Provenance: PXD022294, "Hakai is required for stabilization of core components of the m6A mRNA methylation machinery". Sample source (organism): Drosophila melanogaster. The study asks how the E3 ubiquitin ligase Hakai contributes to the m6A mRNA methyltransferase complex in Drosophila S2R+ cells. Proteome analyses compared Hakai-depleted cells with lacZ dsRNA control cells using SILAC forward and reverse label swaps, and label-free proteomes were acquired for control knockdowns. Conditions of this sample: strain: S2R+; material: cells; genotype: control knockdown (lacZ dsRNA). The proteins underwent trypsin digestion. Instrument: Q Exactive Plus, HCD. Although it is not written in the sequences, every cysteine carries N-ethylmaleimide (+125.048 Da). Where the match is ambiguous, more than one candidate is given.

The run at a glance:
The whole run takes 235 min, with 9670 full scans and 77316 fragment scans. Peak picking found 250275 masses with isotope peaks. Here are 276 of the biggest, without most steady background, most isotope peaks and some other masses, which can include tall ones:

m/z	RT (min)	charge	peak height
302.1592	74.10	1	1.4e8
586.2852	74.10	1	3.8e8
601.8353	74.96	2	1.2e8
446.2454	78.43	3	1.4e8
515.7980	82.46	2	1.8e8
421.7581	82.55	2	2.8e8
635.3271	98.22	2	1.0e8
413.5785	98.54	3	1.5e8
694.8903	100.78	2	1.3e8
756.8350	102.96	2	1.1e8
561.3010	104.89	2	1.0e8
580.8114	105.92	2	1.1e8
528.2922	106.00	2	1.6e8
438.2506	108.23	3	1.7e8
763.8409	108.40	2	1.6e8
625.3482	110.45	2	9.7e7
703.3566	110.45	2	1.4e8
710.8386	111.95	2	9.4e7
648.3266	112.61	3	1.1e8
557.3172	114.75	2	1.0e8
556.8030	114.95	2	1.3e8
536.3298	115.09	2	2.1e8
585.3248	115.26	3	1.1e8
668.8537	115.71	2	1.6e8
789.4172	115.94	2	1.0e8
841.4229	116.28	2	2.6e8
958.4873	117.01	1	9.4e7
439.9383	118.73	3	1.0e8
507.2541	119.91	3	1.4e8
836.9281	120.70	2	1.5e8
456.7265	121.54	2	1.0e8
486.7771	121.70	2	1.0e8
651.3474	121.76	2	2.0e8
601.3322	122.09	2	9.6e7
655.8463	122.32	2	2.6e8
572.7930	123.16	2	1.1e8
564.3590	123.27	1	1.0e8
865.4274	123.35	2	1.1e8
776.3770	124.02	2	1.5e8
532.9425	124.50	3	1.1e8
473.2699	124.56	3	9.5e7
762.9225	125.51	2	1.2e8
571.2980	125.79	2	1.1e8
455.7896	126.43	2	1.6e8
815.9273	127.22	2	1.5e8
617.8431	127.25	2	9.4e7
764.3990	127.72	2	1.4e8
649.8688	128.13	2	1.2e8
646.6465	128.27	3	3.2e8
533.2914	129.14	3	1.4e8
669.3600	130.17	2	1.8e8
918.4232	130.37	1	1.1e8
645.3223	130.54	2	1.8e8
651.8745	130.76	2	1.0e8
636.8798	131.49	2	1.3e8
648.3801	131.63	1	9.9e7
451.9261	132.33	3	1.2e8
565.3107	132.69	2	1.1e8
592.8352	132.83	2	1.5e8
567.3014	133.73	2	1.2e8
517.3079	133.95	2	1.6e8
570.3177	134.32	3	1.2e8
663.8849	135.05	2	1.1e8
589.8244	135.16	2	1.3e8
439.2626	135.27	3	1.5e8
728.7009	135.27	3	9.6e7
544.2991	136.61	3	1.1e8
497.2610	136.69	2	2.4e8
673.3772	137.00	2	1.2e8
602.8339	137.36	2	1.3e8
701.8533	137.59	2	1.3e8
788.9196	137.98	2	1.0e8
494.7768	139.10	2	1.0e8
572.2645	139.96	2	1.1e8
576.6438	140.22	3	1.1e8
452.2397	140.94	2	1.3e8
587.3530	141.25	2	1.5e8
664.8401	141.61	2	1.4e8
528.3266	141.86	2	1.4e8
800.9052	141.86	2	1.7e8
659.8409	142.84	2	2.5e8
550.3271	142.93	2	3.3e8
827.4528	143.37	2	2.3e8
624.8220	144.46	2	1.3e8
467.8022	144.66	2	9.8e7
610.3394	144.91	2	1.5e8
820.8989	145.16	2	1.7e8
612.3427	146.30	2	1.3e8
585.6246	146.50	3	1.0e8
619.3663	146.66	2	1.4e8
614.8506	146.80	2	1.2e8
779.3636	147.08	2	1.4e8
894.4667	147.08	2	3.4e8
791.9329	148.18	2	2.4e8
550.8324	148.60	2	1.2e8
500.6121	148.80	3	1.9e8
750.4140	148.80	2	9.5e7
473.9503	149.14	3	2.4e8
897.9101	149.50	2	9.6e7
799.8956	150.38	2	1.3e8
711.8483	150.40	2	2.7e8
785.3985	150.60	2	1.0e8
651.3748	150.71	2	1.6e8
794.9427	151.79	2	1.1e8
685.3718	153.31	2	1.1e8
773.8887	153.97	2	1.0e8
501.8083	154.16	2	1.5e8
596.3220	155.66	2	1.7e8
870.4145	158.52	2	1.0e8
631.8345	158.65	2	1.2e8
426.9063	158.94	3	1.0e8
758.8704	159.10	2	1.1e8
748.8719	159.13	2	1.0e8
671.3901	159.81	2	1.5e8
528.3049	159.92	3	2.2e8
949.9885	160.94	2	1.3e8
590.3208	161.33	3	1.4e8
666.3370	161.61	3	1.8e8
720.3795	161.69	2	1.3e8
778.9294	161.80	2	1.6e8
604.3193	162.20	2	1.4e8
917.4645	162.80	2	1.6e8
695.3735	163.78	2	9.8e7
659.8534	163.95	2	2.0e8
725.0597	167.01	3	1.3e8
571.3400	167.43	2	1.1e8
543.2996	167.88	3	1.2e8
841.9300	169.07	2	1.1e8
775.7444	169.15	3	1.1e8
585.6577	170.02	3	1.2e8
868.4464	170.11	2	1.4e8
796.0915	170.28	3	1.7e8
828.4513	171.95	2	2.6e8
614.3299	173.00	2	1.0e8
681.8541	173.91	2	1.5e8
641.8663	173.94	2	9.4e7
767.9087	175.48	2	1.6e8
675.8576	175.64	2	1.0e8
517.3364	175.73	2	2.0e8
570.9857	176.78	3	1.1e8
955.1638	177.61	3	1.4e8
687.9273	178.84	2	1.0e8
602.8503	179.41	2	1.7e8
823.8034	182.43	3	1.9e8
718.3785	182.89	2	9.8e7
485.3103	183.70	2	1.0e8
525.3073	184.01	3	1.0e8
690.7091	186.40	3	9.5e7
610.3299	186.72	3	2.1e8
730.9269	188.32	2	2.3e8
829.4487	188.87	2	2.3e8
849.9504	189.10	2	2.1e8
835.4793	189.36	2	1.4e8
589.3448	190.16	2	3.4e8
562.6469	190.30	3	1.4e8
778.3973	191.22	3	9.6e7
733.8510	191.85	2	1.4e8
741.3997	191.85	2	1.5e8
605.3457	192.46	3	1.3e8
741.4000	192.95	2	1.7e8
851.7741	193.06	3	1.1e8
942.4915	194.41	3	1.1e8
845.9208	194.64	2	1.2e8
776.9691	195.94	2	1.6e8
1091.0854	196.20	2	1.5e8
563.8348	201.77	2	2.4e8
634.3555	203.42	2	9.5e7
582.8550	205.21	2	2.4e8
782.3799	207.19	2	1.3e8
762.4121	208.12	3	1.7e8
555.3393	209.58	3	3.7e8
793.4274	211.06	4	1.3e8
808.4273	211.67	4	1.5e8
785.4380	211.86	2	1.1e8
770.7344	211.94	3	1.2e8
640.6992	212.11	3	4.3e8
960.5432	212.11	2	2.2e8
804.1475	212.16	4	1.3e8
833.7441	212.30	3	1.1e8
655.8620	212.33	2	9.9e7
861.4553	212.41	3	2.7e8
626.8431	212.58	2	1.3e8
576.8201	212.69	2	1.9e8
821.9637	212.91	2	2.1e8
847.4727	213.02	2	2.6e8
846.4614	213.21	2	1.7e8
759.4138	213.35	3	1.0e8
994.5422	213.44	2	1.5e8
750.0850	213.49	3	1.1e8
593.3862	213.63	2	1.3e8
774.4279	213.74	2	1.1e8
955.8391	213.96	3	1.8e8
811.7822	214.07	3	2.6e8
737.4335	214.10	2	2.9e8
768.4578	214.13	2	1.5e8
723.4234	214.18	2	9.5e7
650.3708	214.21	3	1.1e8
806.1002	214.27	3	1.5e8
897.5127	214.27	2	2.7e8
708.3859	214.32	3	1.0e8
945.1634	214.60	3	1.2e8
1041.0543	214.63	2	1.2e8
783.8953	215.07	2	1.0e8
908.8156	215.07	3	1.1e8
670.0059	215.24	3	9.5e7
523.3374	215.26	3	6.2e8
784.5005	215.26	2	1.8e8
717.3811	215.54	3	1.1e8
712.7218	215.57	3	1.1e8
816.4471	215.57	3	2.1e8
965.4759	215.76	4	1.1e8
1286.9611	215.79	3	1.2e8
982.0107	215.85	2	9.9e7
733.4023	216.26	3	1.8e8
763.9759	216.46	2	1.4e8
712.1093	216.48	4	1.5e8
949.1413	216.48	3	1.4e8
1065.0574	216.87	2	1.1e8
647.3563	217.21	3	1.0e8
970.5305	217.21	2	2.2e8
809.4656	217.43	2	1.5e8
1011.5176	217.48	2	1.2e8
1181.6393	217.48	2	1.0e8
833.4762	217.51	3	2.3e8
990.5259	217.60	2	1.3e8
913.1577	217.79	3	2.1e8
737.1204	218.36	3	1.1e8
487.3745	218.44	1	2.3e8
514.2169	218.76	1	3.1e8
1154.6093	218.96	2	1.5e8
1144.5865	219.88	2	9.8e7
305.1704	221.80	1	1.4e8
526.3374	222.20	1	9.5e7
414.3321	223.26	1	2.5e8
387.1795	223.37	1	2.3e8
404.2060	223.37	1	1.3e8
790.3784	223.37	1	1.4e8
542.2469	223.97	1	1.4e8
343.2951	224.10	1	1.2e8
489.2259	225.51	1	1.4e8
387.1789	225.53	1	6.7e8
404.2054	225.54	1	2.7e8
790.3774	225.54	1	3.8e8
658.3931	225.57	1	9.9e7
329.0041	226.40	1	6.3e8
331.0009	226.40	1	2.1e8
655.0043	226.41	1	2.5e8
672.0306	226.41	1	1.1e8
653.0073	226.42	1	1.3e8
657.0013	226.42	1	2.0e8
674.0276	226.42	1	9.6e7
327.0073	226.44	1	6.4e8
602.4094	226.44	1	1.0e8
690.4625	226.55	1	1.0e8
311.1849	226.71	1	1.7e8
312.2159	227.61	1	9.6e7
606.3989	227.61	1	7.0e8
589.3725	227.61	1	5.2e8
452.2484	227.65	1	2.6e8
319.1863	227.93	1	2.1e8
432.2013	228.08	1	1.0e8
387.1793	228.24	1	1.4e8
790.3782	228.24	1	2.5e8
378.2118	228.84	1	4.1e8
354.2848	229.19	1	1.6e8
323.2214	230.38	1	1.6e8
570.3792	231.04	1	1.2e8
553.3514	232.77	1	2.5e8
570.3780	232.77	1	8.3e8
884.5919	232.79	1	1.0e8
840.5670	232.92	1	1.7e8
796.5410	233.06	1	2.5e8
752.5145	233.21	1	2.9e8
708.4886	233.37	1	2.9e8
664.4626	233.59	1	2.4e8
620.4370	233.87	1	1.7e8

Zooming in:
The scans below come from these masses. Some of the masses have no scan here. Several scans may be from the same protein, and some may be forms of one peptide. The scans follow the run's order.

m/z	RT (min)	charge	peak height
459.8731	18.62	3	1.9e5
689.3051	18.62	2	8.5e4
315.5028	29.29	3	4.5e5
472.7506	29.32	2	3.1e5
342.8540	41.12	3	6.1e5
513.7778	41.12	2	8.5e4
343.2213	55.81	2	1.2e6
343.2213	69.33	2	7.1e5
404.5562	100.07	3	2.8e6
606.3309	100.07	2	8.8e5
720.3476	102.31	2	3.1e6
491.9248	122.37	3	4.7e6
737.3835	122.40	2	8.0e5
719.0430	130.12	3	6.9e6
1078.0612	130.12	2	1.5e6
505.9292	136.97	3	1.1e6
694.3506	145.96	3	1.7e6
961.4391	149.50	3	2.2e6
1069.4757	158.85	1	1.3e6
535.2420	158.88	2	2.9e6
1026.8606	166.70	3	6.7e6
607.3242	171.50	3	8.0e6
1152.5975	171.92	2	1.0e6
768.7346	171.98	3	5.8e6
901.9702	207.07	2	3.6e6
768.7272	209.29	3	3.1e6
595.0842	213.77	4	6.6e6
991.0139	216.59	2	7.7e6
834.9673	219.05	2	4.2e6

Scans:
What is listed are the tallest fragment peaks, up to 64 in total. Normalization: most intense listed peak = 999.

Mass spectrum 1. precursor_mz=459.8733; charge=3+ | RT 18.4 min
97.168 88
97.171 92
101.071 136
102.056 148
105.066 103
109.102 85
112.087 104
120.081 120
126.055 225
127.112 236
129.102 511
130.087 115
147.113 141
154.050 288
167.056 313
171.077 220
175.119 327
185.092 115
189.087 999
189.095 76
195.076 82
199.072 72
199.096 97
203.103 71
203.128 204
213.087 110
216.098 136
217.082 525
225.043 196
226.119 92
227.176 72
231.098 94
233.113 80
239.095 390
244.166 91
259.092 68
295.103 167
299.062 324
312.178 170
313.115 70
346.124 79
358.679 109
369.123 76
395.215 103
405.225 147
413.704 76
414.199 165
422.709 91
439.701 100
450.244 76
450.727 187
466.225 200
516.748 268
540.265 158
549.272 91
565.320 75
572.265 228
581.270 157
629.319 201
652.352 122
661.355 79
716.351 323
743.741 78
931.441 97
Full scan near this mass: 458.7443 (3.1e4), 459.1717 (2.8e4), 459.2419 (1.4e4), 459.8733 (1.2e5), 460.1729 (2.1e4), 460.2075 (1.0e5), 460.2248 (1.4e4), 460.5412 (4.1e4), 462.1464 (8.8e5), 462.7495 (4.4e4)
Match: SEETSQSGIM[+15.9949]HR
Posterior probability: 99%
Marked peaks: a2 (189.087), b2 (217.082), y1 (175.119), y6 (716.351), y9(2+) (516.748), y10-H2O(2+) (572.265), y5 (629.319), y8(2+) (466.225), y2 (312.178), y7-NH3(2+) (414.199), y10(2+) (581.270), E immonium (102.056), Q immonium (101.071), y6-CH4SO (652.352), y6(2+) (358.679), R-NH3 immonium (112.087), y3-CH4SO (395.215), y8 (931.441), y7(2+) (422.709), y10-CH4SO(2+) (549.272), b3 (346.124), y7-H2O(2+) (413.704), y5-CH4SO (565.320), b2-H2O (199.072)

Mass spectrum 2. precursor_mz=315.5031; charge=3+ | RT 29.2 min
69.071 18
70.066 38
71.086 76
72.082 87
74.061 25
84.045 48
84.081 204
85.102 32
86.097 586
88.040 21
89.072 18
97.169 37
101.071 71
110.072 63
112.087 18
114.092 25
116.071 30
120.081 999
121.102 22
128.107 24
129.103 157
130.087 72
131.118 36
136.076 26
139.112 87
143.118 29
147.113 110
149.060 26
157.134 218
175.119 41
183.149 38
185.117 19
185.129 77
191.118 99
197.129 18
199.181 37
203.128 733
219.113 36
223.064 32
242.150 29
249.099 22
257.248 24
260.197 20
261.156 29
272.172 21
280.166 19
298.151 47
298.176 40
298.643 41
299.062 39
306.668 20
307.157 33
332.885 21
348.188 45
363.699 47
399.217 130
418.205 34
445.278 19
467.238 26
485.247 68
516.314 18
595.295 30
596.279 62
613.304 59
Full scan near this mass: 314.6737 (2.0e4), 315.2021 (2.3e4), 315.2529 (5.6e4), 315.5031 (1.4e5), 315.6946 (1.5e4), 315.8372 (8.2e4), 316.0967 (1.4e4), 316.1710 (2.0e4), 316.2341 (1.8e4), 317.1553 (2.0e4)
Match: FAIQHSNK
Posterior probability: 99%
Marked peaks: F immonium (120.081), L/I immonium (86.097), internal-AI-CO (157.134), K-NH3 immonium (84.081), y1-H2O (129.103), y7(2+) (399.217), y1 (147.113), a2 (191.118), internal-AI (185.129), y1-NH3 (130.087), Q immonium (101.071), y4 (485.247), H immonium (110.072), y5-NH3 (596.279), y5 (613.304), Q-NH3 immonium (84.045), y6(2+) (363.699), y5-H2O(2+) (298.151), y3 (348.188), y5-NH3(2+) (298.643), b2 (219.113), y5(2+) (307.157), y5-H2O (595.295), y2 (261.156), internal-IQ (242.150), y4-H2O (467.238), y1(2+) (74.061)

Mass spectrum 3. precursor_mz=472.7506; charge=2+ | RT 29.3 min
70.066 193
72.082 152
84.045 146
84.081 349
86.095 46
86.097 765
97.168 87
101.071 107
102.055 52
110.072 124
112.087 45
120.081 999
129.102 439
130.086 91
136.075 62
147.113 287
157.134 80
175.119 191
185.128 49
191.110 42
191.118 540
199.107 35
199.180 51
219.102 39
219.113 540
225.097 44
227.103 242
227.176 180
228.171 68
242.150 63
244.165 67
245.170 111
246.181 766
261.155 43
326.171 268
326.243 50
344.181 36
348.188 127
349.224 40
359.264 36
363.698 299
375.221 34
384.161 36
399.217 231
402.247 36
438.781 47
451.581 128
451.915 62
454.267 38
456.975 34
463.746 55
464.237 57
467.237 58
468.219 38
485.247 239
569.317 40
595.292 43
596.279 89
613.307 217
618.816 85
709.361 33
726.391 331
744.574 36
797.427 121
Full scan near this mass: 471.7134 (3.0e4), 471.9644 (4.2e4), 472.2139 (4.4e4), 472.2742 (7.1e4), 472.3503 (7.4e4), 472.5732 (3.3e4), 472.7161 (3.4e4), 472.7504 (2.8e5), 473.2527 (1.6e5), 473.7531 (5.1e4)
Same neutral mass as scan 2, at another charge and at about the same time. Recurring here: scan 2's b2, y1, y2, y3, y4, y5, y6(2+) and y7(2+).
Match: FAIQHSNK
Posterior probability: 99%
Marked peaks: F immonium (120.081), L/I immonium (86.097), a2 (191.118), b2 (219.113), y1-H2O (129.102), K-NH3 immonium (84.081), y6 (726.391), y6(2+) (363.698), y1 (147.113), y4 (485.247), y7(2+) (399.217), y5 (613.307), Q-NH3 immonium (84.045), y3 (348.188), H immonium (110.072), y7 (797.427), Q immonium (101.071), y1-NH3 (130.086), y5-NH3 (596.279), internal-AI-CO (157.134), internal-IQ (242.150), y4-H2O (467.237), parent-NH3(2+) (464.237), parent-H2O(2+) (463.746), internal-AI (185.128), internal-HS (225.097), y5-H2O (595.292), y2 (261.155), y4-NH3 (468.219), y6-NH3 (709.361)

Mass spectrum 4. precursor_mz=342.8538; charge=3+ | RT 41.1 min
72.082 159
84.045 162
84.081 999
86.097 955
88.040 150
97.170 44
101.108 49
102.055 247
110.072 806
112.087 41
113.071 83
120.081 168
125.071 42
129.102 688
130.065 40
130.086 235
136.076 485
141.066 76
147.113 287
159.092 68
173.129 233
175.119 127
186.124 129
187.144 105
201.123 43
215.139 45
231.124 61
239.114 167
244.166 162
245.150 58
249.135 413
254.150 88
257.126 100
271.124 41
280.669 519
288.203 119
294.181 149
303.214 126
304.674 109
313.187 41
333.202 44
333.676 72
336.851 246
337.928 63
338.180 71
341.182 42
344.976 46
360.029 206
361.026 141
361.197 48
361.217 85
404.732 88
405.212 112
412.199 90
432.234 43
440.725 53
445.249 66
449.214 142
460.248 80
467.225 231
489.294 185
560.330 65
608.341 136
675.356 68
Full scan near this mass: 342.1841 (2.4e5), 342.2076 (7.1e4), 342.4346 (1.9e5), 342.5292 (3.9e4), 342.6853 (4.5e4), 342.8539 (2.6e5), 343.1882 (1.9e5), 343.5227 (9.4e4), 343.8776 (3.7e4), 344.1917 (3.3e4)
Match: HTLDAWRK
Posterior probability: 99%
Marked peaks: K-NH3 immonium (84.081), L/I immonium (86.097), H immonium (110.072), y1-H2O (129.102), y4(2+) (280.669), y1 (147.113), parent-H2O(3+) (336.851), y1-NH3 (130.086), b4 (467.225), y3 (489.294), b2 (239.114), D immonium (88.040), b4-H2O (449.214), y2 (303.214), y5(2+) (338.180), W immonium (159.092), y5 (675.356), y7(2+) (445.249), y4 (560.330), y3(2+) (245.150), b7(2+) (440.725), K immonium (101.108), R-NH3 immonium (112.087)

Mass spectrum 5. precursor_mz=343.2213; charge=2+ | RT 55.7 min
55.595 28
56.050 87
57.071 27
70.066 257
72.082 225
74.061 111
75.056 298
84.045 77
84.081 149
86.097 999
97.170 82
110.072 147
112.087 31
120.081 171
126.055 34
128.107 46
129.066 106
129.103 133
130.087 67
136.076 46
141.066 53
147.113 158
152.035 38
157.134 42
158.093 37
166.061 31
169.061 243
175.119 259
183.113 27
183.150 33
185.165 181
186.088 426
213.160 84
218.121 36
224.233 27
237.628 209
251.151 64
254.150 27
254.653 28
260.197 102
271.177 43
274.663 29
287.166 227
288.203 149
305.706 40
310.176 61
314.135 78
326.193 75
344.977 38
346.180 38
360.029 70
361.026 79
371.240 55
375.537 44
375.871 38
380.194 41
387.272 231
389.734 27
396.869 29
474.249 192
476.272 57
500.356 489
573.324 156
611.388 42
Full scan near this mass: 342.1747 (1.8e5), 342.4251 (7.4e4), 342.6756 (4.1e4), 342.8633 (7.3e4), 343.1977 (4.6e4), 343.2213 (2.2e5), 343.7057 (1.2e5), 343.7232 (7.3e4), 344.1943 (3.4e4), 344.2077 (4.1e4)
Match: GAGLVLR
Posterior probability: 95%
Marked peaks: L/I immonium (86.097), y4 (500.356), b3 (186.088), y1 (175.119), y3 (387.272), V immonium (72.082), y2 (288.203), b2 (129.066), y2-NH3 (271.177), y6-NH3 (611.388), a3 (158.093), R-NH3 immonium (112.087)

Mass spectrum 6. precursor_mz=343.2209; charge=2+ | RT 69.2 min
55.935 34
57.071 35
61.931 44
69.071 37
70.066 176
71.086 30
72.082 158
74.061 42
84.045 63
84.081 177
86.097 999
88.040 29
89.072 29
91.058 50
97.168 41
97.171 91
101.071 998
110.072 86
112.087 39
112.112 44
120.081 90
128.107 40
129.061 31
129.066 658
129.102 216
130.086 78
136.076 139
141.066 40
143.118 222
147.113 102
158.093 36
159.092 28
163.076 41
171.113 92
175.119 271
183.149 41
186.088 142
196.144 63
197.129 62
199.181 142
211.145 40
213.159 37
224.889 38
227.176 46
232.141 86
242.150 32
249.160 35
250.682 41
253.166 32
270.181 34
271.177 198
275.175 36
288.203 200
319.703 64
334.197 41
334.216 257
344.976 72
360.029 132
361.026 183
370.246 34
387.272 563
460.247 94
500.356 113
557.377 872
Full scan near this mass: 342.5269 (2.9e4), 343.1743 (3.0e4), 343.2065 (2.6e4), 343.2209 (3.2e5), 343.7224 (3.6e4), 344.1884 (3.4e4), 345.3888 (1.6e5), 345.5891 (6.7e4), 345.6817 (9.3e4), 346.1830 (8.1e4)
The same precursor as scan 5, but 14 min later. The peaks in common include that scan's b2, b3, y1, y2, y3 and y4.
Match: GAGLVLR
Posterior probability: 99%
Marked peaks: L/I immonium (86.097), a2 (101.071), y5 (557.377), b2 (129.066), y3 (387.272), y1 (175.119), parent-H2O(2+) (334.216), internal-GL-CO (143.118), y2 (288.203), y2-NH3 (271.177), V immonium (72.082), b3 (186.088), y4 (500.356), internal-GL (171.113), y4(2+) (250.682), R-NH3 immonium (112.087), internal-LV (213.159), a3 (158.093), internal-GLV (270.181), y3-NH3 (370.246), internal-AGL (242.150)

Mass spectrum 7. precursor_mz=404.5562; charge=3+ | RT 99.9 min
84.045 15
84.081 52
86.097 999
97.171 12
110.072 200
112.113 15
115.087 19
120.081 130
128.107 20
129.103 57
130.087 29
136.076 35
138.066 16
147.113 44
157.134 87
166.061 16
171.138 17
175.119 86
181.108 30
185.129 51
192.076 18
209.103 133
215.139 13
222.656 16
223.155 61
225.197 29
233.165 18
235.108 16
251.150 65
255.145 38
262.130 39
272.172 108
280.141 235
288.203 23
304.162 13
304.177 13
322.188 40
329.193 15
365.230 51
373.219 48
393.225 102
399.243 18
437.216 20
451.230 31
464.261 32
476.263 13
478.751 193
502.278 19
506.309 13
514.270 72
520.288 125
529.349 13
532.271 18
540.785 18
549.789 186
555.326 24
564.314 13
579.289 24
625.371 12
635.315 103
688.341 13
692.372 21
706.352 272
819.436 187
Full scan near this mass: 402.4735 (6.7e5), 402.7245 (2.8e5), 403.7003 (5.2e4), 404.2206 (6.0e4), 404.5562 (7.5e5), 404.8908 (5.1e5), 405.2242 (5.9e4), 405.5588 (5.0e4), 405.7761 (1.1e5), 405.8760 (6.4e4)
Match: IAAHIADFTPR
Posterior probability: 99%
Marked peaks: L/I immonium (86.097), y6 (706.352), internal-AAH (280.141), H immonium (110.072), y8(2+) (478.751), y7 (819.436), y10(2+) (549.789), internal-AH (209.103), F immonium (120.081), y4 (520.288), y2 (272.172), y5 (635.315), b4 (393.225), a2 (157.134), y1 (175.119), y9(2+) (514.270), internal-HI (251.150), internal-HI-CO (223.155), b2 (185.129), a4 (365.230), y3 (373.219), internal-AHI (322.188), y2-NH3 (255.145), internal-AH-CO (181.108), b7 (692.372), internal-HIAD (437.216), y4-H2O (502.278), y10-H2O(2+) (540.785), y6-H2O (688.341), b5 (506.309)

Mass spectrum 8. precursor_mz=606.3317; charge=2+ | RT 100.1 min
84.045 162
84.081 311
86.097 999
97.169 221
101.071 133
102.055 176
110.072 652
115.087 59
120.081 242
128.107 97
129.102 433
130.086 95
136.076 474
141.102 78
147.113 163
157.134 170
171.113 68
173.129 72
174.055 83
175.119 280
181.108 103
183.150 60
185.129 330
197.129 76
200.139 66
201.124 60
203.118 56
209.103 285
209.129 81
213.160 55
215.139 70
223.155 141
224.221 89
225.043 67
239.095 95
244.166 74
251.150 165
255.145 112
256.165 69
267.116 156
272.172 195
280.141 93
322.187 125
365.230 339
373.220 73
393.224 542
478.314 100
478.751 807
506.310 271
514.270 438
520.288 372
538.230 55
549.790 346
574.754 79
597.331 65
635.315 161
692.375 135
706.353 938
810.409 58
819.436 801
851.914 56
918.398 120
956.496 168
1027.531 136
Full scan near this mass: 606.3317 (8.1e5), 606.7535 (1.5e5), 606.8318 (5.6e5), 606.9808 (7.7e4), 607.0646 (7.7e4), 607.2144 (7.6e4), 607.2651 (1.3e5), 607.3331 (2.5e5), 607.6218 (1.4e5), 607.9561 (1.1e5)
Same neutral mass as scan 7, at another charge and at about the same time. Recurring here: scan 7's y3, y4, y5, y6, y7, y8(2+), y9(2+) and y10(2+).
Match: IAAHIADFTPR
Posterior probability: 99%
Marked peaks: L/I immonium (86.097), y6 (706.353), y8(2+) (478.751), y7 (819.436), H immonium (110.072), b4 (393.224), y9(2+) (514.270), y4 (520.288), y10(2+) (549.790), a4 (365.230), b2 (185.129), internal-AH (209.103), y1 (175.119), b5 (506.310), F immonium (120.081), y2 (272.172), a2 (157.134), y8 (956.496), internal-HI (251.150), y5 (635.315), internal-HI-CO (223.155), y9 (1027.531), b7 (692.375), internal-AHI (322.187), y2-NH3 (255.145), internal-AH-CO (181.108), a5 (478.314), internal-AAH (280.141), y3 (373.220), b3 (256.165), parent-H2O(2+) (597.331)

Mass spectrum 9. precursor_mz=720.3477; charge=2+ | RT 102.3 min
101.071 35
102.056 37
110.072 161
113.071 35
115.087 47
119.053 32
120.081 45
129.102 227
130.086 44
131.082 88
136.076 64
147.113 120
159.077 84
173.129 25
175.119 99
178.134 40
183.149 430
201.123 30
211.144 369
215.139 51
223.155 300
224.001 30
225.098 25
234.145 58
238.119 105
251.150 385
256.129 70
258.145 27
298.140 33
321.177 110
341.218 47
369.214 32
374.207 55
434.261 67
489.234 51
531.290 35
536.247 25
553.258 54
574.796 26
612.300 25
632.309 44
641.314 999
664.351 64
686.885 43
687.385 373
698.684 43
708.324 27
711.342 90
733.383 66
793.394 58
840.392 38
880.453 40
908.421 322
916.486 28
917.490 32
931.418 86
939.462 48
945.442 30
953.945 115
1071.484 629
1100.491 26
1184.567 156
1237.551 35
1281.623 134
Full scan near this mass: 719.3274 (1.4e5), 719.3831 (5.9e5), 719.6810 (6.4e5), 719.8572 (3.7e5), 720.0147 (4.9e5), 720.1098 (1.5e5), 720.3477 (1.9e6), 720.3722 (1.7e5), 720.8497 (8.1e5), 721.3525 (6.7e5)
Match: GTPLYDETELSSK
Posterior probability: 99%
Marked peaks: y11(2+) (641.314), y9 (1071.484), internal-PL-CO (183.149), internal-PL (211.144), y8 (908.421), y1-H2O (129.102), y10 (1184.567), y11 (1281.623), y1 (147.113), y3 (321.177), b3-H2O (238.119), parent-H2O(2+) (711.342), a2 (131.082), b2 (159.077), b3 (256.129), y4 (434.261), y6 (664.351), Y immonium (136.076), y7 (793.394), y2 (234.145), internal-PLY (374.207), internal-PLYD (489.234), a4 (341.218), y1-NH3 (130.086), y11-H2O(2+) (632.309), E immonium (102.056), b4 (369.214), internal-LS (201.123), y9(2+) (536.247), internal-LS-CO (173.129)

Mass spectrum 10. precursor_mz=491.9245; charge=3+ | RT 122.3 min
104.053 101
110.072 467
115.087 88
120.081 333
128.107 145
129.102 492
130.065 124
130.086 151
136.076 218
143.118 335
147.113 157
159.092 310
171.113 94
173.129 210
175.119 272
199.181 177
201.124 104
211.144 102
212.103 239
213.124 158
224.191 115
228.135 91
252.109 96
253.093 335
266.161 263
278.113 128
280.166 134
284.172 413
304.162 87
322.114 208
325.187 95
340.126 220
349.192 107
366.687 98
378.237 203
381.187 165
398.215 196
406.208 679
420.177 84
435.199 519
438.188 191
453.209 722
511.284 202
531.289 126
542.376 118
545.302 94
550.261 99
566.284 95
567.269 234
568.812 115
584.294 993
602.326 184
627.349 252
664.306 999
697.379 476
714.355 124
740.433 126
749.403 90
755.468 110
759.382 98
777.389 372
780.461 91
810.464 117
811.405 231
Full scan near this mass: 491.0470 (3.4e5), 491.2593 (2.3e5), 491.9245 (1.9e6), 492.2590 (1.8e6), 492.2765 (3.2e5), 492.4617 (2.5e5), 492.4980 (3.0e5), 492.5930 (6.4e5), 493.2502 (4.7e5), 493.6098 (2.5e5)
Match: DHSLPNLIWNHK
Posterior probability: 99%
Marked peaks: b6 (664.306), y4 (584.294), b4 (453.209), b4-H2O (435.199), y1-H2O (129.102), y5 (697.379), H immonium (110.072), y2 (284.172), b7 (777.389), b2 (253.093), W immonium (159.092), y2-H2O (266.161), internal-PN (212.103), y4-NH3 (567.269), b3 (340.126), internal-SL-CO (173.129), b3-H2O (322.114), y8(2+) (511.284), y3 (398.215), internal-WNH (438.188), y3-NH3 (381.187), y1 (147.113), y1-NH3 (130.086), y6 (810.464), y5(2+) (349.192), internal-SL (201.124), internal-LP (211.144), b5 (550.261), b7-H2O (759.382), internal-NH (252.109), y4-H2O (566.284), internal-LPN (325.187), internal-NL (228.135)

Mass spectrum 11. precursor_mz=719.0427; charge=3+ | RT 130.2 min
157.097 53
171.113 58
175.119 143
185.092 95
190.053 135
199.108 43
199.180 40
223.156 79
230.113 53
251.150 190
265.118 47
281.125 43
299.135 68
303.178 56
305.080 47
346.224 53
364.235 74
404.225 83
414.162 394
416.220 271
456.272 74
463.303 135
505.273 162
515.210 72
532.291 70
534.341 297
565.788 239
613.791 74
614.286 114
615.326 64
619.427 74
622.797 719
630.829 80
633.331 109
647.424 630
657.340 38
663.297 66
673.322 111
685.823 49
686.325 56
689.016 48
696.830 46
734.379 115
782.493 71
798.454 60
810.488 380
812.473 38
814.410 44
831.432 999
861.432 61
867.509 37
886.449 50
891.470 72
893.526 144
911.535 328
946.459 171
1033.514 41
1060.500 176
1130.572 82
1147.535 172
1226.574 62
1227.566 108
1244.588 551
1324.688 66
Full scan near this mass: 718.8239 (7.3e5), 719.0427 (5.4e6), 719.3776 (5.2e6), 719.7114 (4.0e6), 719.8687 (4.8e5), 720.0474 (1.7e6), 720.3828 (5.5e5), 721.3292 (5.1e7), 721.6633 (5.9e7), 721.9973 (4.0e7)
Match: HLLVALYTPSNDPTQTTQR
Posterior probability: 99%
Marked peaks: y7 (831.432), y11(2+) (622.797), b6 (647.424), y11 (1244.588), internal-PSND (414.162), b7 (810.488), b8 (911.535), b5 (534.341), y7(2+) (416.220), b2 (251.150), y9 (1060.500), y10 (1147.535), y8 (946.459), y4 (505.273), b8-H2O (893.526), y1 (175.119), b4 (463.303), y6 (734.379), y11-NH3(2+) (614.286), y12(2+) (673.322), y5 (633.331), y11-NH3 (1227.566), internal-PS (185.092), y3 (404.225), a2 (223.156), b3 (364.235), b8(2+) (456.272), y11-H2O(2+) (613.791), a6 (619.427), a7 (782.493), internal-PSN (299.135), b12 (1324.688), y5-H2O (615.326), y11-H2O (1226.574), internal-VA (171.113), y2 (303.178), internal-PS-CO (157.097), b3-H2O (346.224), internal-TQ (230.113), internal-YT (265.118), y7-NH3 (814.410), internal-PSN-H2O (281.125), internal-TP (199.108)

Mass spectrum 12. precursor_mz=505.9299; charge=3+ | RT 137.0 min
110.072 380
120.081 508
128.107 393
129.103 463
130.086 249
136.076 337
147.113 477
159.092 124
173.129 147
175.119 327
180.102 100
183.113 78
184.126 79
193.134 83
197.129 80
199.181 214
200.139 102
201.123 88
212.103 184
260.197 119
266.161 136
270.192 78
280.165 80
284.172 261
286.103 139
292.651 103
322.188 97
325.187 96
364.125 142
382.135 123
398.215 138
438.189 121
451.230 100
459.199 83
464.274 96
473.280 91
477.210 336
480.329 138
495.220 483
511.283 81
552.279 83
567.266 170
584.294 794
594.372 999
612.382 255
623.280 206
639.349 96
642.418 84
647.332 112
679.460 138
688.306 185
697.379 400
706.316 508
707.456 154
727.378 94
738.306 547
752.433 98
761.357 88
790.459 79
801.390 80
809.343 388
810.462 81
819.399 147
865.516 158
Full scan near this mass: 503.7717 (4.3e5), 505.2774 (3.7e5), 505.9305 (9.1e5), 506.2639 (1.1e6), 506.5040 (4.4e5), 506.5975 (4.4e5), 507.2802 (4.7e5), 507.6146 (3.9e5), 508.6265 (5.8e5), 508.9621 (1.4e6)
Relative to scan 10, this peptide measures about 42.02 Da heavier. Shared peaks include that scan's y1, y2, y3, y4, y5, y6 and y8(2+). Moved by the same mass: scan 10's b3 to 382.135, b4 to 495.220, b6 to 706.316, b7 to 819.399.
Match: [+42.0106]-DHSLPNLIWNHK
Posterior probability: 85%
Marked peaks: y4 (584.294), b6 (706.316), b4 (495.220), y1 (147.113), y1-H2O (129.103), y5 (697.379), H immonium (110.072), b4-H2O (477.210), y2 (284.172), y1-NH3 (130.086), b6-H2O (688.306), y4-NH3 (567.266), b7 (819.399), b3-H2O (364.125), y3 (398.215), y2-H2O (266.161), W immonium (159.092), b3 (382.135), internal-WNH (438.189), y4(2+) (292.651), internal-LPN (325.187), y8(2+) (511.283), y6 (810.462), b7-H2O (801.390)

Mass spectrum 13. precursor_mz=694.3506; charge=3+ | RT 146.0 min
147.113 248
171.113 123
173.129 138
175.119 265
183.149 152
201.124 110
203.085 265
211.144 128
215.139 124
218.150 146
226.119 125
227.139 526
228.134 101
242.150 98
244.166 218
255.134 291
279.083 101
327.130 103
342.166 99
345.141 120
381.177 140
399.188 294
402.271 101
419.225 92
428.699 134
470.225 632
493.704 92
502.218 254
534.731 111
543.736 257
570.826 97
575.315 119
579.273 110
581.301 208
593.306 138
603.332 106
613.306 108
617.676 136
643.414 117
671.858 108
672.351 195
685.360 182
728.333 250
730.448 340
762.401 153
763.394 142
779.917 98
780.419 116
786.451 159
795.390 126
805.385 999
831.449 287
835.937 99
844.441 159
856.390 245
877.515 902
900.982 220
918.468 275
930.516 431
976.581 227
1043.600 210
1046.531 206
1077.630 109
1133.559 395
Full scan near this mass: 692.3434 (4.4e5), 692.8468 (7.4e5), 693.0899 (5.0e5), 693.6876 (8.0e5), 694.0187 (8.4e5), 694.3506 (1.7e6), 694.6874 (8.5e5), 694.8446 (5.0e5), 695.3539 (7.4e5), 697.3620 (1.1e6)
Match: QRVNDDQM[+15.9949]TVFSLQALAK isolated at M+1
Posterior probability: 90%
Marked peaks: y8 (877.515), y7 (730.448), b9-H2O(2+) (543.736), b8(2+) (502.218), b6 (728.333), y1 (147.113), b7 (856.390), y9 (976.581), y2 (218.150), b7(2+) (428.699), y6 (643.414), y2-NH3 (201.124), y10 (1077.630), b5 (613.306), y4 (402.271), b8-NH3(2+) (493.704)

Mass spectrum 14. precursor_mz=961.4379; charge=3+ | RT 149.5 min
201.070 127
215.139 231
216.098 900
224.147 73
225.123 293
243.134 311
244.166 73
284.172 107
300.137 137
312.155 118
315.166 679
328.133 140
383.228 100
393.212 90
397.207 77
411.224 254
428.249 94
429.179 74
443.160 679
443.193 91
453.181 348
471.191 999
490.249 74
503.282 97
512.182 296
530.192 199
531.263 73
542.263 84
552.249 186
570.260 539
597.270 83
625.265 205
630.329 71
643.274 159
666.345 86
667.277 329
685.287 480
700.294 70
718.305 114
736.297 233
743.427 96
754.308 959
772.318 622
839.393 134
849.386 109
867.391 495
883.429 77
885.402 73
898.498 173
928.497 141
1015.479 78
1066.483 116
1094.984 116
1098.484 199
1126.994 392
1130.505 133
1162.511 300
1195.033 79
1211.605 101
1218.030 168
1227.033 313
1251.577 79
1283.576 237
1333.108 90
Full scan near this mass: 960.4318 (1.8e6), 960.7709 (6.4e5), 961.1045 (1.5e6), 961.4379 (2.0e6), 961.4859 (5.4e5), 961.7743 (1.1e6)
Match: TNVIEAGPNM[+15.9949]GTYEEKDWYYNIEK isolated at M+2
Posterior probability: 90%
Marked peaks: b2 (216.098), b3 (315.166), b16-NH3(2+) (867.391), y18(2+) (1126.994), y20(2+) (1227.033), y19(2+) (1162.511), b4-NH3 (411.224), y21(2+) (1283.576), y17(2+) (1098.484), y20-H2O(2+) (1218.030), y8 (1130.505), y17-CH4SO(2+) (1066.483), y4 (503.282), b4 (428.249), y22(2+) (1333.108), y5 (666.345), y21-CH4SO(2+) (1251.577), y20-CH4SO(2+) (1195.033), y7 (1015.479)

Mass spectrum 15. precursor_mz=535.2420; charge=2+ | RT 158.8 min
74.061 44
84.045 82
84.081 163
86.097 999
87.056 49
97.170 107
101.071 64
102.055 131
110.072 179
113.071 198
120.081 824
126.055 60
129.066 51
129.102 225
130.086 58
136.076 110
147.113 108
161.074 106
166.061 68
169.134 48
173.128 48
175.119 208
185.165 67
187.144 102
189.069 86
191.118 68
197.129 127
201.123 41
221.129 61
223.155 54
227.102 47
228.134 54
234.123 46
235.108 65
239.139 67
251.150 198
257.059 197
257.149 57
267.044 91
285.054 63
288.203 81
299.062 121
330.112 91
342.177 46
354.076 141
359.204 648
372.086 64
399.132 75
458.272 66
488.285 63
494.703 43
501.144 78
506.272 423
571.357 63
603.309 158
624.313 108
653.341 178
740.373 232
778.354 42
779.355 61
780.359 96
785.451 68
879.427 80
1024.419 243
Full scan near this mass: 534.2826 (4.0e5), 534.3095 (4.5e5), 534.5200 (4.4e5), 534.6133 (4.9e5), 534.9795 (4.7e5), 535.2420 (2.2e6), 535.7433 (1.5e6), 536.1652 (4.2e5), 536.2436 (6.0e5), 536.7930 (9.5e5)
Match: CTSFFPSR
Posterior probability: 99%
Marked peaks: F immonium (120.081), y3 (359.204), y4 (506.272), y6 (740.373), y1 (175.119), y5 (653.341), b2 (330.112), b3-H2O (399.132), y3-NH3 (342.177), T immonium (74.061)

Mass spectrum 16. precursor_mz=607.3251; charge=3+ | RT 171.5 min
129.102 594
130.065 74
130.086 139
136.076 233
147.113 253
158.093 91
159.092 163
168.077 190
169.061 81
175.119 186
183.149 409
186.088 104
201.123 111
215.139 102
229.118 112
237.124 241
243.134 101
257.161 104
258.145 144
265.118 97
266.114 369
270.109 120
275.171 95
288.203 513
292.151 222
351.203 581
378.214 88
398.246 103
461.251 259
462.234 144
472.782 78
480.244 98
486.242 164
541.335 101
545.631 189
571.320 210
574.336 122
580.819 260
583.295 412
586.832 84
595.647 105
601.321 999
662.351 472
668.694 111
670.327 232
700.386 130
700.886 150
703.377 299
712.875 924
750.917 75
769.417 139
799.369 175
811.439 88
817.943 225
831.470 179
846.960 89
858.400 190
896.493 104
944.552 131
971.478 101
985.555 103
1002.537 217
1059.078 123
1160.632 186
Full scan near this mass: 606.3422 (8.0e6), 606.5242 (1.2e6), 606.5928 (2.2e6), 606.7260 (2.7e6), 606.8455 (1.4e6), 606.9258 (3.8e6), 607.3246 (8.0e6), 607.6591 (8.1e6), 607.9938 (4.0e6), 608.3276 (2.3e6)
Match: QGPITYSELKELWQK
Posterior probability: 99%
Marked peaks: parent-H2O(3+) (601.321), y11(2+) (712.875), y1-H2O (129.102), y10(2+) (662.351), b3-NH3 (266.114), y5 (703.377), y9(2+) (580.819), y3 (461.251), y1 (147.113), internal-TY-CO (237.124), Y immonium (136.076), y13(2+) (817.943), b8-H2O (858.400), b2-H2O (168.077), y13(3+) (545.631), y9 (1160.632), y6 (831.470), W immonium (159.092), y2-NH3 (258.145), y1-NH3 (130.086), y12(2+) (769.417), y7 (944.552), y4 (574.336), b2 (186.088), y2-H2O (257.161), internal-IT (215.139), internal-EL (243.134), b9-H2O (971.478), b5-NH3 (480.244), internal-TY (265.118), y2 (275.171), a2 (158.093), b4-H2O (378.214), b2-NH3 (169.061), y7(2+) (472.782)

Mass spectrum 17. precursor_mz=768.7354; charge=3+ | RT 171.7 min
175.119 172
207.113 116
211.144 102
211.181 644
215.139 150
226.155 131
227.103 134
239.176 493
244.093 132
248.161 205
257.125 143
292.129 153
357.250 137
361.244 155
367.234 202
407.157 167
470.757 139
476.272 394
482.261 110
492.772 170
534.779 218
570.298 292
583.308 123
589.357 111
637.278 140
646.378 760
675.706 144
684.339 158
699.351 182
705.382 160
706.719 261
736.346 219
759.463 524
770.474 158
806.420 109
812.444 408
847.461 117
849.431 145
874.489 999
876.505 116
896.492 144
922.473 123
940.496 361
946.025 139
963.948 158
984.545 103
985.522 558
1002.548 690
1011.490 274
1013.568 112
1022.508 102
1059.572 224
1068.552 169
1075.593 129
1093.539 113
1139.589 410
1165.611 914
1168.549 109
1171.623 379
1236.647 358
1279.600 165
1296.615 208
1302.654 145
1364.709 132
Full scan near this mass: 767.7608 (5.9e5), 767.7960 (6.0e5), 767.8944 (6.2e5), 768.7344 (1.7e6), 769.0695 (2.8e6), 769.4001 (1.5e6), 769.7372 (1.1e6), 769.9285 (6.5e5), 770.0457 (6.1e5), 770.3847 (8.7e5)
Match: KPPQM[+15.9949]TIQQAYQDLGIDLTK
Posterior probability: 99%
Marked peaks: y8 (874.489), y10 (1165.611), y6 (646.378), y9 (1002.548), y9-NH3 (985.522), y7 (759.463), b10 (1139.589), y4 (476.272), b8 (940.496), y11 (1236.647), b10(2+) (570.298), b9(2+) (534.779), y2 (248.161), b6 (699.351), y9-H2O(2+) (492.772), b9 (1068.552), internal-YQD (407.157), internal-PPQM[+15.9949]TI (684.339), y3 (361.244), internal-YQ (292.129), internal-TI (215.139), b11 (1302.654), internal-QQ (257.125), internal-QD (244.093), y12 (1364.709), b2 (226.155), b10-CH4SO (1075.593), y10(2+) (583.308), y5 (589.357), y9-H2O (984.545)

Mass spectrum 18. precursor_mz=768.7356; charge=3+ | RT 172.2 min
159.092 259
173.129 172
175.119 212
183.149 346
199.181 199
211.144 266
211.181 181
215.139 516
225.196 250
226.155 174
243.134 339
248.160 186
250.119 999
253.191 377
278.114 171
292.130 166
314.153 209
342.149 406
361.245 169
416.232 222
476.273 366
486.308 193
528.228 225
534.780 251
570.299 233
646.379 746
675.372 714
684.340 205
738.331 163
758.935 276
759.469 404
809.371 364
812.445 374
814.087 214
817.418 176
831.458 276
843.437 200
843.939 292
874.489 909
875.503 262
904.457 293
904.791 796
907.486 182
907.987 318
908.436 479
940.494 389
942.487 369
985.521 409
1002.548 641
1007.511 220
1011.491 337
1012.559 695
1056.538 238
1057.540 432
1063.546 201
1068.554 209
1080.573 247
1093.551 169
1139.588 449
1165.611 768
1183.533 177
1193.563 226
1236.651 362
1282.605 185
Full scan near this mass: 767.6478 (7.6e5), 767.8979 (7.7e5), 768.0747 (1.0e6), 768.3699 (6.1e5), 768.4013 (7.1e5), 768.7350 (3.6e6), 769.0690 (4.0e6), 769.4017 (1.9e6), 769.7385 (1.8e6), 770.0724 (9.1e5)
Same precursor as scan 17 and at about the same time. Recurring here: that scan's y3, y4, y6, y7, y8, y9, y10 and y11.
Match: KPPQM[+15.9949]TIQQAYQDLGIDLTK
Posterior probability: 99%
Marked peaks: y8 (874.489), y10 (1165.611), y6 (646.379), y9 (1002.548), b10 (1139.588), y9-NH3 (985.521), y7 (759.469), b8 (940.494), y4 (476.273), y11 (1236.651), b9(2+) (534.780), b10(2+) (570.299), b9 (1068.554), internal-PPQM[+15.9949]TI (684.340), y2 (248.160), b2 (226.155), y3 (361.245)

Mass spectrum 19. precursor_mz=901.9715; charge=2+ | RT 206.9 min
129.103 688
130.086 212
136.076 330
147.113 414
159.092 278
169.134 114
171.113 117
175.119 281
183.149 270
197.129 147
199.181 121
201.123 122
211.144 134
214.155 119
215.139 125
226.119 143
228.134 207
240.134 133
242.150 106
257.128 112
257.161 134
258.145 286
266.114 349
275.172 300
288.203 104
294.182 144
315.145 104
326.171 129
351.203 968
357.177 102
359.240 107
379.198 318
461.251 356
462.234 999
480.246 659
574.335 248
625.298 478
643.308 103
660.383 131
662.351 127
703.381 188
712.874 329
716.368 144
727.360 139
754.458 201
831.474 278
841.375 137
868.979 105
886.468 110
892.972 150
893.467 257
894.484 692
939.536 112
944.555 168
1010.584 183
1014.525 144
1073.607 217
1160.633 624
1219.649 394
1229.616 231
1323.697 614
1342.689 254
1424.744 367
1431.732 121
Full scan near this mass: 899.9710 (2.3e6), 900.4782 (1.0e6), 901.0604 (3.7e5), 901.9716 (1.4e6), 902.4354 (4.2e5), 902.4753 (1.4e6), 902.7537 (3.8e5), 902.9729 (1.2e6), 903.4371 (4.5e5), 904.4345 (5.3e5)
Compared with scan 16, this peptide measures about 17.03 Da lighter. Shared peaks include scan 16's y3, y4, y5, y6, y7, y9, y10(2+) and y11(2+).
Match: [-17.0265]-QGPITYSELKELWQK
Posterior probability: 99%
Marked peaks: b5-H2O (462.234), a4 (351.203), y1-H2O (129.103), b5 (480.246), y9 (1160.633), y10 (1323.697), b6-H2O (625.298), y1 (147.113), y11 (1424.744), y3 (461.251), b3 (266.114), Y immonium (136.076), y11(2+) (712.874), b4 (379.198), y2 (275.172), y2-NH3 (258.145), y6 (831.474), W immonium (159.092), internal-PI-CO (183.149), parent-H2O(2+) iso1 (893.467), b12 (1342.689), y4 (574.335), b11 (1229.616), y8 (1073.607), y1-NH3 (130.086), y5 (703.381), y7 (944.555), parent-H2O(2+) (892.972), internal-IT-H2O (197.129), b8-H2O (841.375), internal-PI (211.144), y2-H2O (257.161), y10(2+) (662.351), internal-IT (215.139), internal-WQ (315.145), b6 (643.308)

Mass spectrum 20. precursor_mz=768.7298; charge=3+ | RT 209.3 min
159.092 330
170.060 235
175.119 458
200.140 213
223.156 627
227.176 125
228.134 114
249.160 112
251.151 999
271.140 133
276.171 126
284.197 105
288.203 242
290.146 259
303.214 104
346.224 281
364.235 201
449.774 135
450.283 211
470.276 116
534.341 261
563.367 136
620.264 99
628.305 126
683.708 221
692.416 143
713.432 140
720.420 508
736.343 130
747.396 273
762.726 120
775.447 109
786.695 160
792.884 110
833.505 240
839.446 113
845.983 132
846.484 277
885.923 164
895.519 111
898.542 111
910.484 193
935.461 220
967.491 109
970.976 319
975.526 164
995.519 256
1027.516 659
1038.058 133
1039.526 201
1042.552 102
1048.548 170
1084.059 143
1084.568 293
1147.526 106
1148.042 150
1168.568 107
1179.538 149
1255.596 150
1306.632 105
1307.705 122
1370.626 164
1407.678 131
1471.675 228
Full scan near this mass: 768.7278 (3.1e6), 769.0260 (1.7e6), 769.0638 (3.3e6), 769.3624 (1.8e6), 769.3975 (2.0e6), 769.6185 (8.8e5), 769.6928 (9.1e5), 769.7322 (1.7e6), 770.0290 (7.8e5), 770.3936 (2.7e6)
Match: HLIGLWLTDSEEAM[+15.9949]ELFKR
Posterior probability: 99%
Marked peaks: b2 (251.151), y17(2+) (1027.516), a2 (223.156), b6 (720.420), y1 (175.119), W immonium (159.092), y16(2+) (970.976), y18(2+) iso1 (1084.568), b3-H2O (346.224), y7-CH4SO (846.484), parent-CH4SO(3+) (747.396), b5 (534.341), y17-CH4SO(2+) (995.519), b7 (833.505), y12 (1471.675), y3 (450.283), b3 (364.235), y8 (1039.526), y7 (910.484), y8-CH4SO (975.526), y14(2+) (885.923), y11 (1370.626), y10 (1255.596), y18(2+) (1084.059), y5 (692.416), y4 (563.367), y12-CH4SO (1407.678), y12(2+) (736.343), internal-FK (276.171), y10(2+) (628.305), internal-LI (227.176), parent-H2O(3+) (762.726), internal-IGLW (470.276), y6 (839.446), y13(2+) (792.884), y6-CH4SO (775.447), y9 (1168.568), internal-LIG (284.197), y11-CH4SO (1306.632), y2 (303.214)

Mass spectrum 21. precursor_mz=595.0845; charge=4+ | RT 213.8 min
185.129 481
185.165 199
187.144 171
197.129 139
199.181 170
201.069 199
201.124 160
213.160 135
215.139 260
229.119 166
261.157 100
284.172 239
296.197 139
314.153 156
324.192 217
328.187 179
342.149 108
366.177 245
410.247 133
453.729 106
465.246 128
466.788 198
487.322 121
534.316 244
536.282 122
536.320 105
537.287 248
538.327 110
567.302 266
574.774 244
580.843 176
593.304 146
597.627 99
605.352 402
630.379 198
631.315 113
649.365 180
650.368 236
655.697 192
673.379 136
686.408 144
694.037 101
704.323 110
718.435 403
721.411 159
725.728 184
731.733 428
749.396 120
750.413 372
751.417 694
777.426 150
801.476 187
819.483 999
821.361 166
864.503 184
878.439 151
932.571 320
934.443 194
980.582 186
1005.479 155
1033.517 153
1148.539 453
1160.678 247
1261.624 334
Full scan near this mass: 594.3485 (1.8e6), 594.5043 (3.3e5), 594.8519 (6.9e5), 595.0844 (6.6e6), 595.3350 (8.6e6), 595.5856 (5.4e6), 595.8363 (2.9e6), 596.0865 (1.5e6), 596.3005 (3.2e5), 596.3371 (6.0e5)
Match: ALIDHVQCLVDLITLAHLHK
Posterior probability: 99%
Marked peaks: y7 (819.483), b2 (185.129), y18(3+) (731.733), y6 (718.435), y5 (605.352), y8 (932.571), y10 (1160.678), internal-IDH (366.177), y4 (534.316), y2 (284.172), y8(2+) (466.788), y11(2+) (630.379), y16(3+) (655.697), y7-H2O (801.476), b6 (649.365), internal-LVD (328.187), y10(2+) (580.843), b8 (1005.479), b7 (777.426), y7(2+) (410.247), internal-IDHV (465.246), y17(3+) (694.037)

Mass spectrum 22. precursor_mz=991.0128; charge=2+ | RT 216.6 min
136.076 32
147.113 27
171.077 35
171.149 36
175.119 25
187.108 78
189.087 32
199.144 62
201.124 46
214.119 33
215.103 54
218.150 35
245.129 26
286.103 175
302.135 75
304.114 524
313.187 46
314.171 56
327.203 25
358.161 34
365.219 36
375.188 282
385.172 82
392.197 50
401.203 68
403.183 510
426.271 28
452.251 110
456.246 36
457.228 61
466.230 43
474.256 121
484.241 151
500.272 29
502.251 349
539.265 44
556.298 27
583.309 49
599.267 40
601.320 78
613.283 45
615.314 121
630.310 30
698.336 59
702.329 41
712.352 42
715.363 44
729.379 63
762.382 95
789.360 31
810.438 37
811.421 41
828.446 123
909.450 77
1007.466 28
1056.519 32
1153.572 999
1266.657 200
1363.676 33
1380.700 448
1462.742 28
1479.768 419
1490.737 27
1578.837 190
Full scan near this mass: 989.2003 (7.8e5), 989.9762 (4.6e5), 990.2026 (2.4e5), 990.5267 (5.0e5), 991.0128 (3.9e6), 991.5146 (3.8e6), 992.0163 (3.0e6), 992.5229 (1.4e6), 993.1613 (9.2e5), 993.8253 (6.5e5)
Match: TSDVVVNLPFFFYSFAK
Posterior probability: 99%
Marked peaks: y9 (1153.572), b3 (304.114), b4 (403.183), y11 (1380.700), y12 (1479.768), b5 (502.251), a4 (375.188), y10 (1266.657), y13 (1578.837), b3-H2O (286.103), b5-H2O (484.241), b8 (828.446), a5 (474.256), y5 (615.314), y4 (452.251), y6 (762.382), b4-H2O (385.172), b6 (601.320), internal-DV-CO (187.108), y7 (909.450), internal-SDV (302.135), internal-SDVV (401.203), internal-VV (199.144), b7-NH3 (698.336), internal-DVV (314.171), internal-DV (215.103), internal-PFF (392.197), b6-H2O (583.309), y2-NH3 (201.124), internal-VVN (313.187), b7 (715.363), internal-PFFF (539.265), internal-PFFFY (702.329), b8-NH3 (811.421), b8-H2O (810.438), internal-VV-CO (171.149), y3 (365.219), y2 (218.150), b2-H2O (171.077), y11-NH3 (1363.676), internal-VN (214.119), Y immonium (136.076), y8 (1056.519), b2 (189.087), internal-PFFFYS (789.360), y12-NH3 (1462.742), internal-VVNL (426.271), y1 (147.113), internal-PF (245.129), internal-VNL (327.203)

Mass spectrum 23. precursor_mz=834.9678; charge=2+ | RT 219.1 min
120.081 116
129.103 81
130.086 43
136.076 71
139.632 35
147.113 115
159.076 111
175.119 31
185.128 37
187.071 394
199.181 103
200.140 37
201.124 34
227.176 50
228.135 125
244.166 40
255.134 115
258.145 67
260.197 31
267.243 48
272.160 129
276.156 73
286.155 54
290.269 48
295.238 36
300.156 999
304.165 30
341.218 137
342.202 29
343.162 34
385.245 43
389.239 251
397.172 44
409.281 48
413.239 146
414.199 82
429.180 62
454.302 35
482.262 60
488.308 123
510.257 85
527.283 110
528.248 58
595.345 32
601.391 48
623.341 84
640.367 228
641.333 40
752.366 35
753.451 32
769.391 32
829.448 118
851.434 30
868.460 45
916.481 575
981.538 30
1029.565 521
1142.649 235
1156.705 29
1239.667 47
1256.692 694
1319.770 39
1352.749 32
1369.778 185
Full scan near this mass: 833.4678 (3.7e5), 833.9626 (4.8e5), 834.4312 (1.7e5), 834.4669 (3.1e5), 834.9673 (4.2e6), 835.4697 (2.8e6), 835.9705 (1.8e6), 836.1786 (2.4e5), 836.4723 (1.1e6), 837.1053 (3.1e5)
Match: DALINLISCLVLEK
Posterior probability: 99%
Marked peaks: b3 (300.156), y10 (1256.692), y7 (916.481), y8 (1029.565), b2 (187.071), y3 (389.239), y9 (1142.649), b6 (640.367), y11 (1369.778), b4 (413.239), internal-LIN (341.218), a3 (272.160), internal-IN (228.135), y4 (488.308), y6 (829.448), y1 (147.113), a2 (159.076), b5 (527.283), internal-LI-CO (199.181), b5-NH3 (510.257), b6-NH3 (623.341), y1-H2O (129.103), y2 (276.156), y2-H2O (258.145), internal-ISC (429.180), internal-SCLV (528.248), internal-LI (227.176), y5 (601.391), y10-NH3 (1239.667), y1-NH3 (130.086), a4 (385.245), internal-AL (185.128), internal-IN-CO (200.140), internal-LINL (454.302), internal-IS (201.124), y11-NH3 (1352.749), b7 (753.451), internal-VLE (342.202)

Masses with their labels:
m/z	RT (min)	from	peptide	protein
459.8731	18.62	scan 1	SEETSQSGIM[+15.9949]HR	Rme-8
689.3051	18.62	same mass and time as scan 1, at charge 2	SEETSQSGIM[+15.9949]HR	Rme-8
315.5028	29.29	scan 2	FAIQHSNK	Rme-8
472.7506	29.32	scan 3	FAIQHSNK	Rme-8
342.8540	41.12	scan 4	HTLDAWRK	Rme-8
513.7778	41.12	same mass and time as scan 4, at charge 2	HTLDAWRK	Rme-8
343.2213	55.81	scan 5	GAGLVLR	Rme-8
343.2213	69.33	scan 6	GAGLVLR	Rme-8
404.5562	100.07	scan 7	IAAHIADFTPR	Rme-8
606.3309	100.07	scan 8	IAAHIADFTPR	Rme-8
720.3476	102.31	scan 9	GTPLYDETELSSK	Rme-8
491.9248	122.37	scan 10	DHSLPNLIWNHK	Rme-8
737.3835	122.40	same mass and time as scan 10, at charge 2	DHSLPNLIWNHK	Rme-8
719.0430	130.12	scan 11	HLLVALYTPSNDPTQTTQR	Rme-8
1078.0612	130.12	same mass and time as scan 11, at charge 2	HLLVALYTPSNDPTQTTQR	Rme-8
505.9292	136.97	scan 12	[+42.0106]-DHSLPNLIWNHK	Rme-8
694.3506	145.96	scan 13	QRVNDDQM[+15.9949]TVFSLQALAK isolated at M+1	Rme-8
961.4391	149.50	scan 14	TNVIEAGPNM[+15.9949]GTYEEKDWYYNIEK isolated at M+2	Rme-8
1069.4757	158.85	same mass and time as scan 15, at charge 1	CTSFFPSR	Rme-8
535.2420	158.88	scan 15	CTSFFPSR	Rme-8
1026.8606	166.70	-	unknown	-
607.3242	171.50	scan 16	QGPITYSELKELWQK	Rme-8
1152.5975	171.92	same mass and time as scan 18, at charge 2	KPPQM[+15.9949]TIQQAYQDLGIDLTK	Rme-8
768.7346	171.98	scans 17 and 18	KPPQM[+15.9949]TIQQAYQDLGIDLTK	Rme-8
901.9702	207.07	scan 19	[-17.0265]-QGPITYSELKELWQK	Rme-8
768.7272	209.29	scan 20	HLIGLWLTDSEEAM[+15.9949]ELFKR	Rme-8
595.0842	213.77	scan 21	ALIDHVQCLVDLITLAHLHK	Rme-8
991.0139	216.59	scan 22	TSDVVVNLPFFFYSFAK	Rme-8
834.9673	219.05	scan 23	DALINLISCLVLEK	Rme-8

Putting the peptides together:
- Scans 1, 2, 3, 4, 5, 6, 7, 8, 9, 10, 11, 12, 13, 14, 15, 16, 17, 18, 19, 20, 21, 22 and 23: 17 peptides of Receptor mediated endocytosis 8, isoform A (Rme-8, A1Z7S0). These scans cover residues 585-591, 618-636, 641-659, 693-700, 747-775, 860-877, 909-922, 927-946, 955-978, 986-1000, 1034-1046, 1054-1061, 1155-1166, 1216-1226, 1282-1289 and 1294-1313 of its 2408 residues.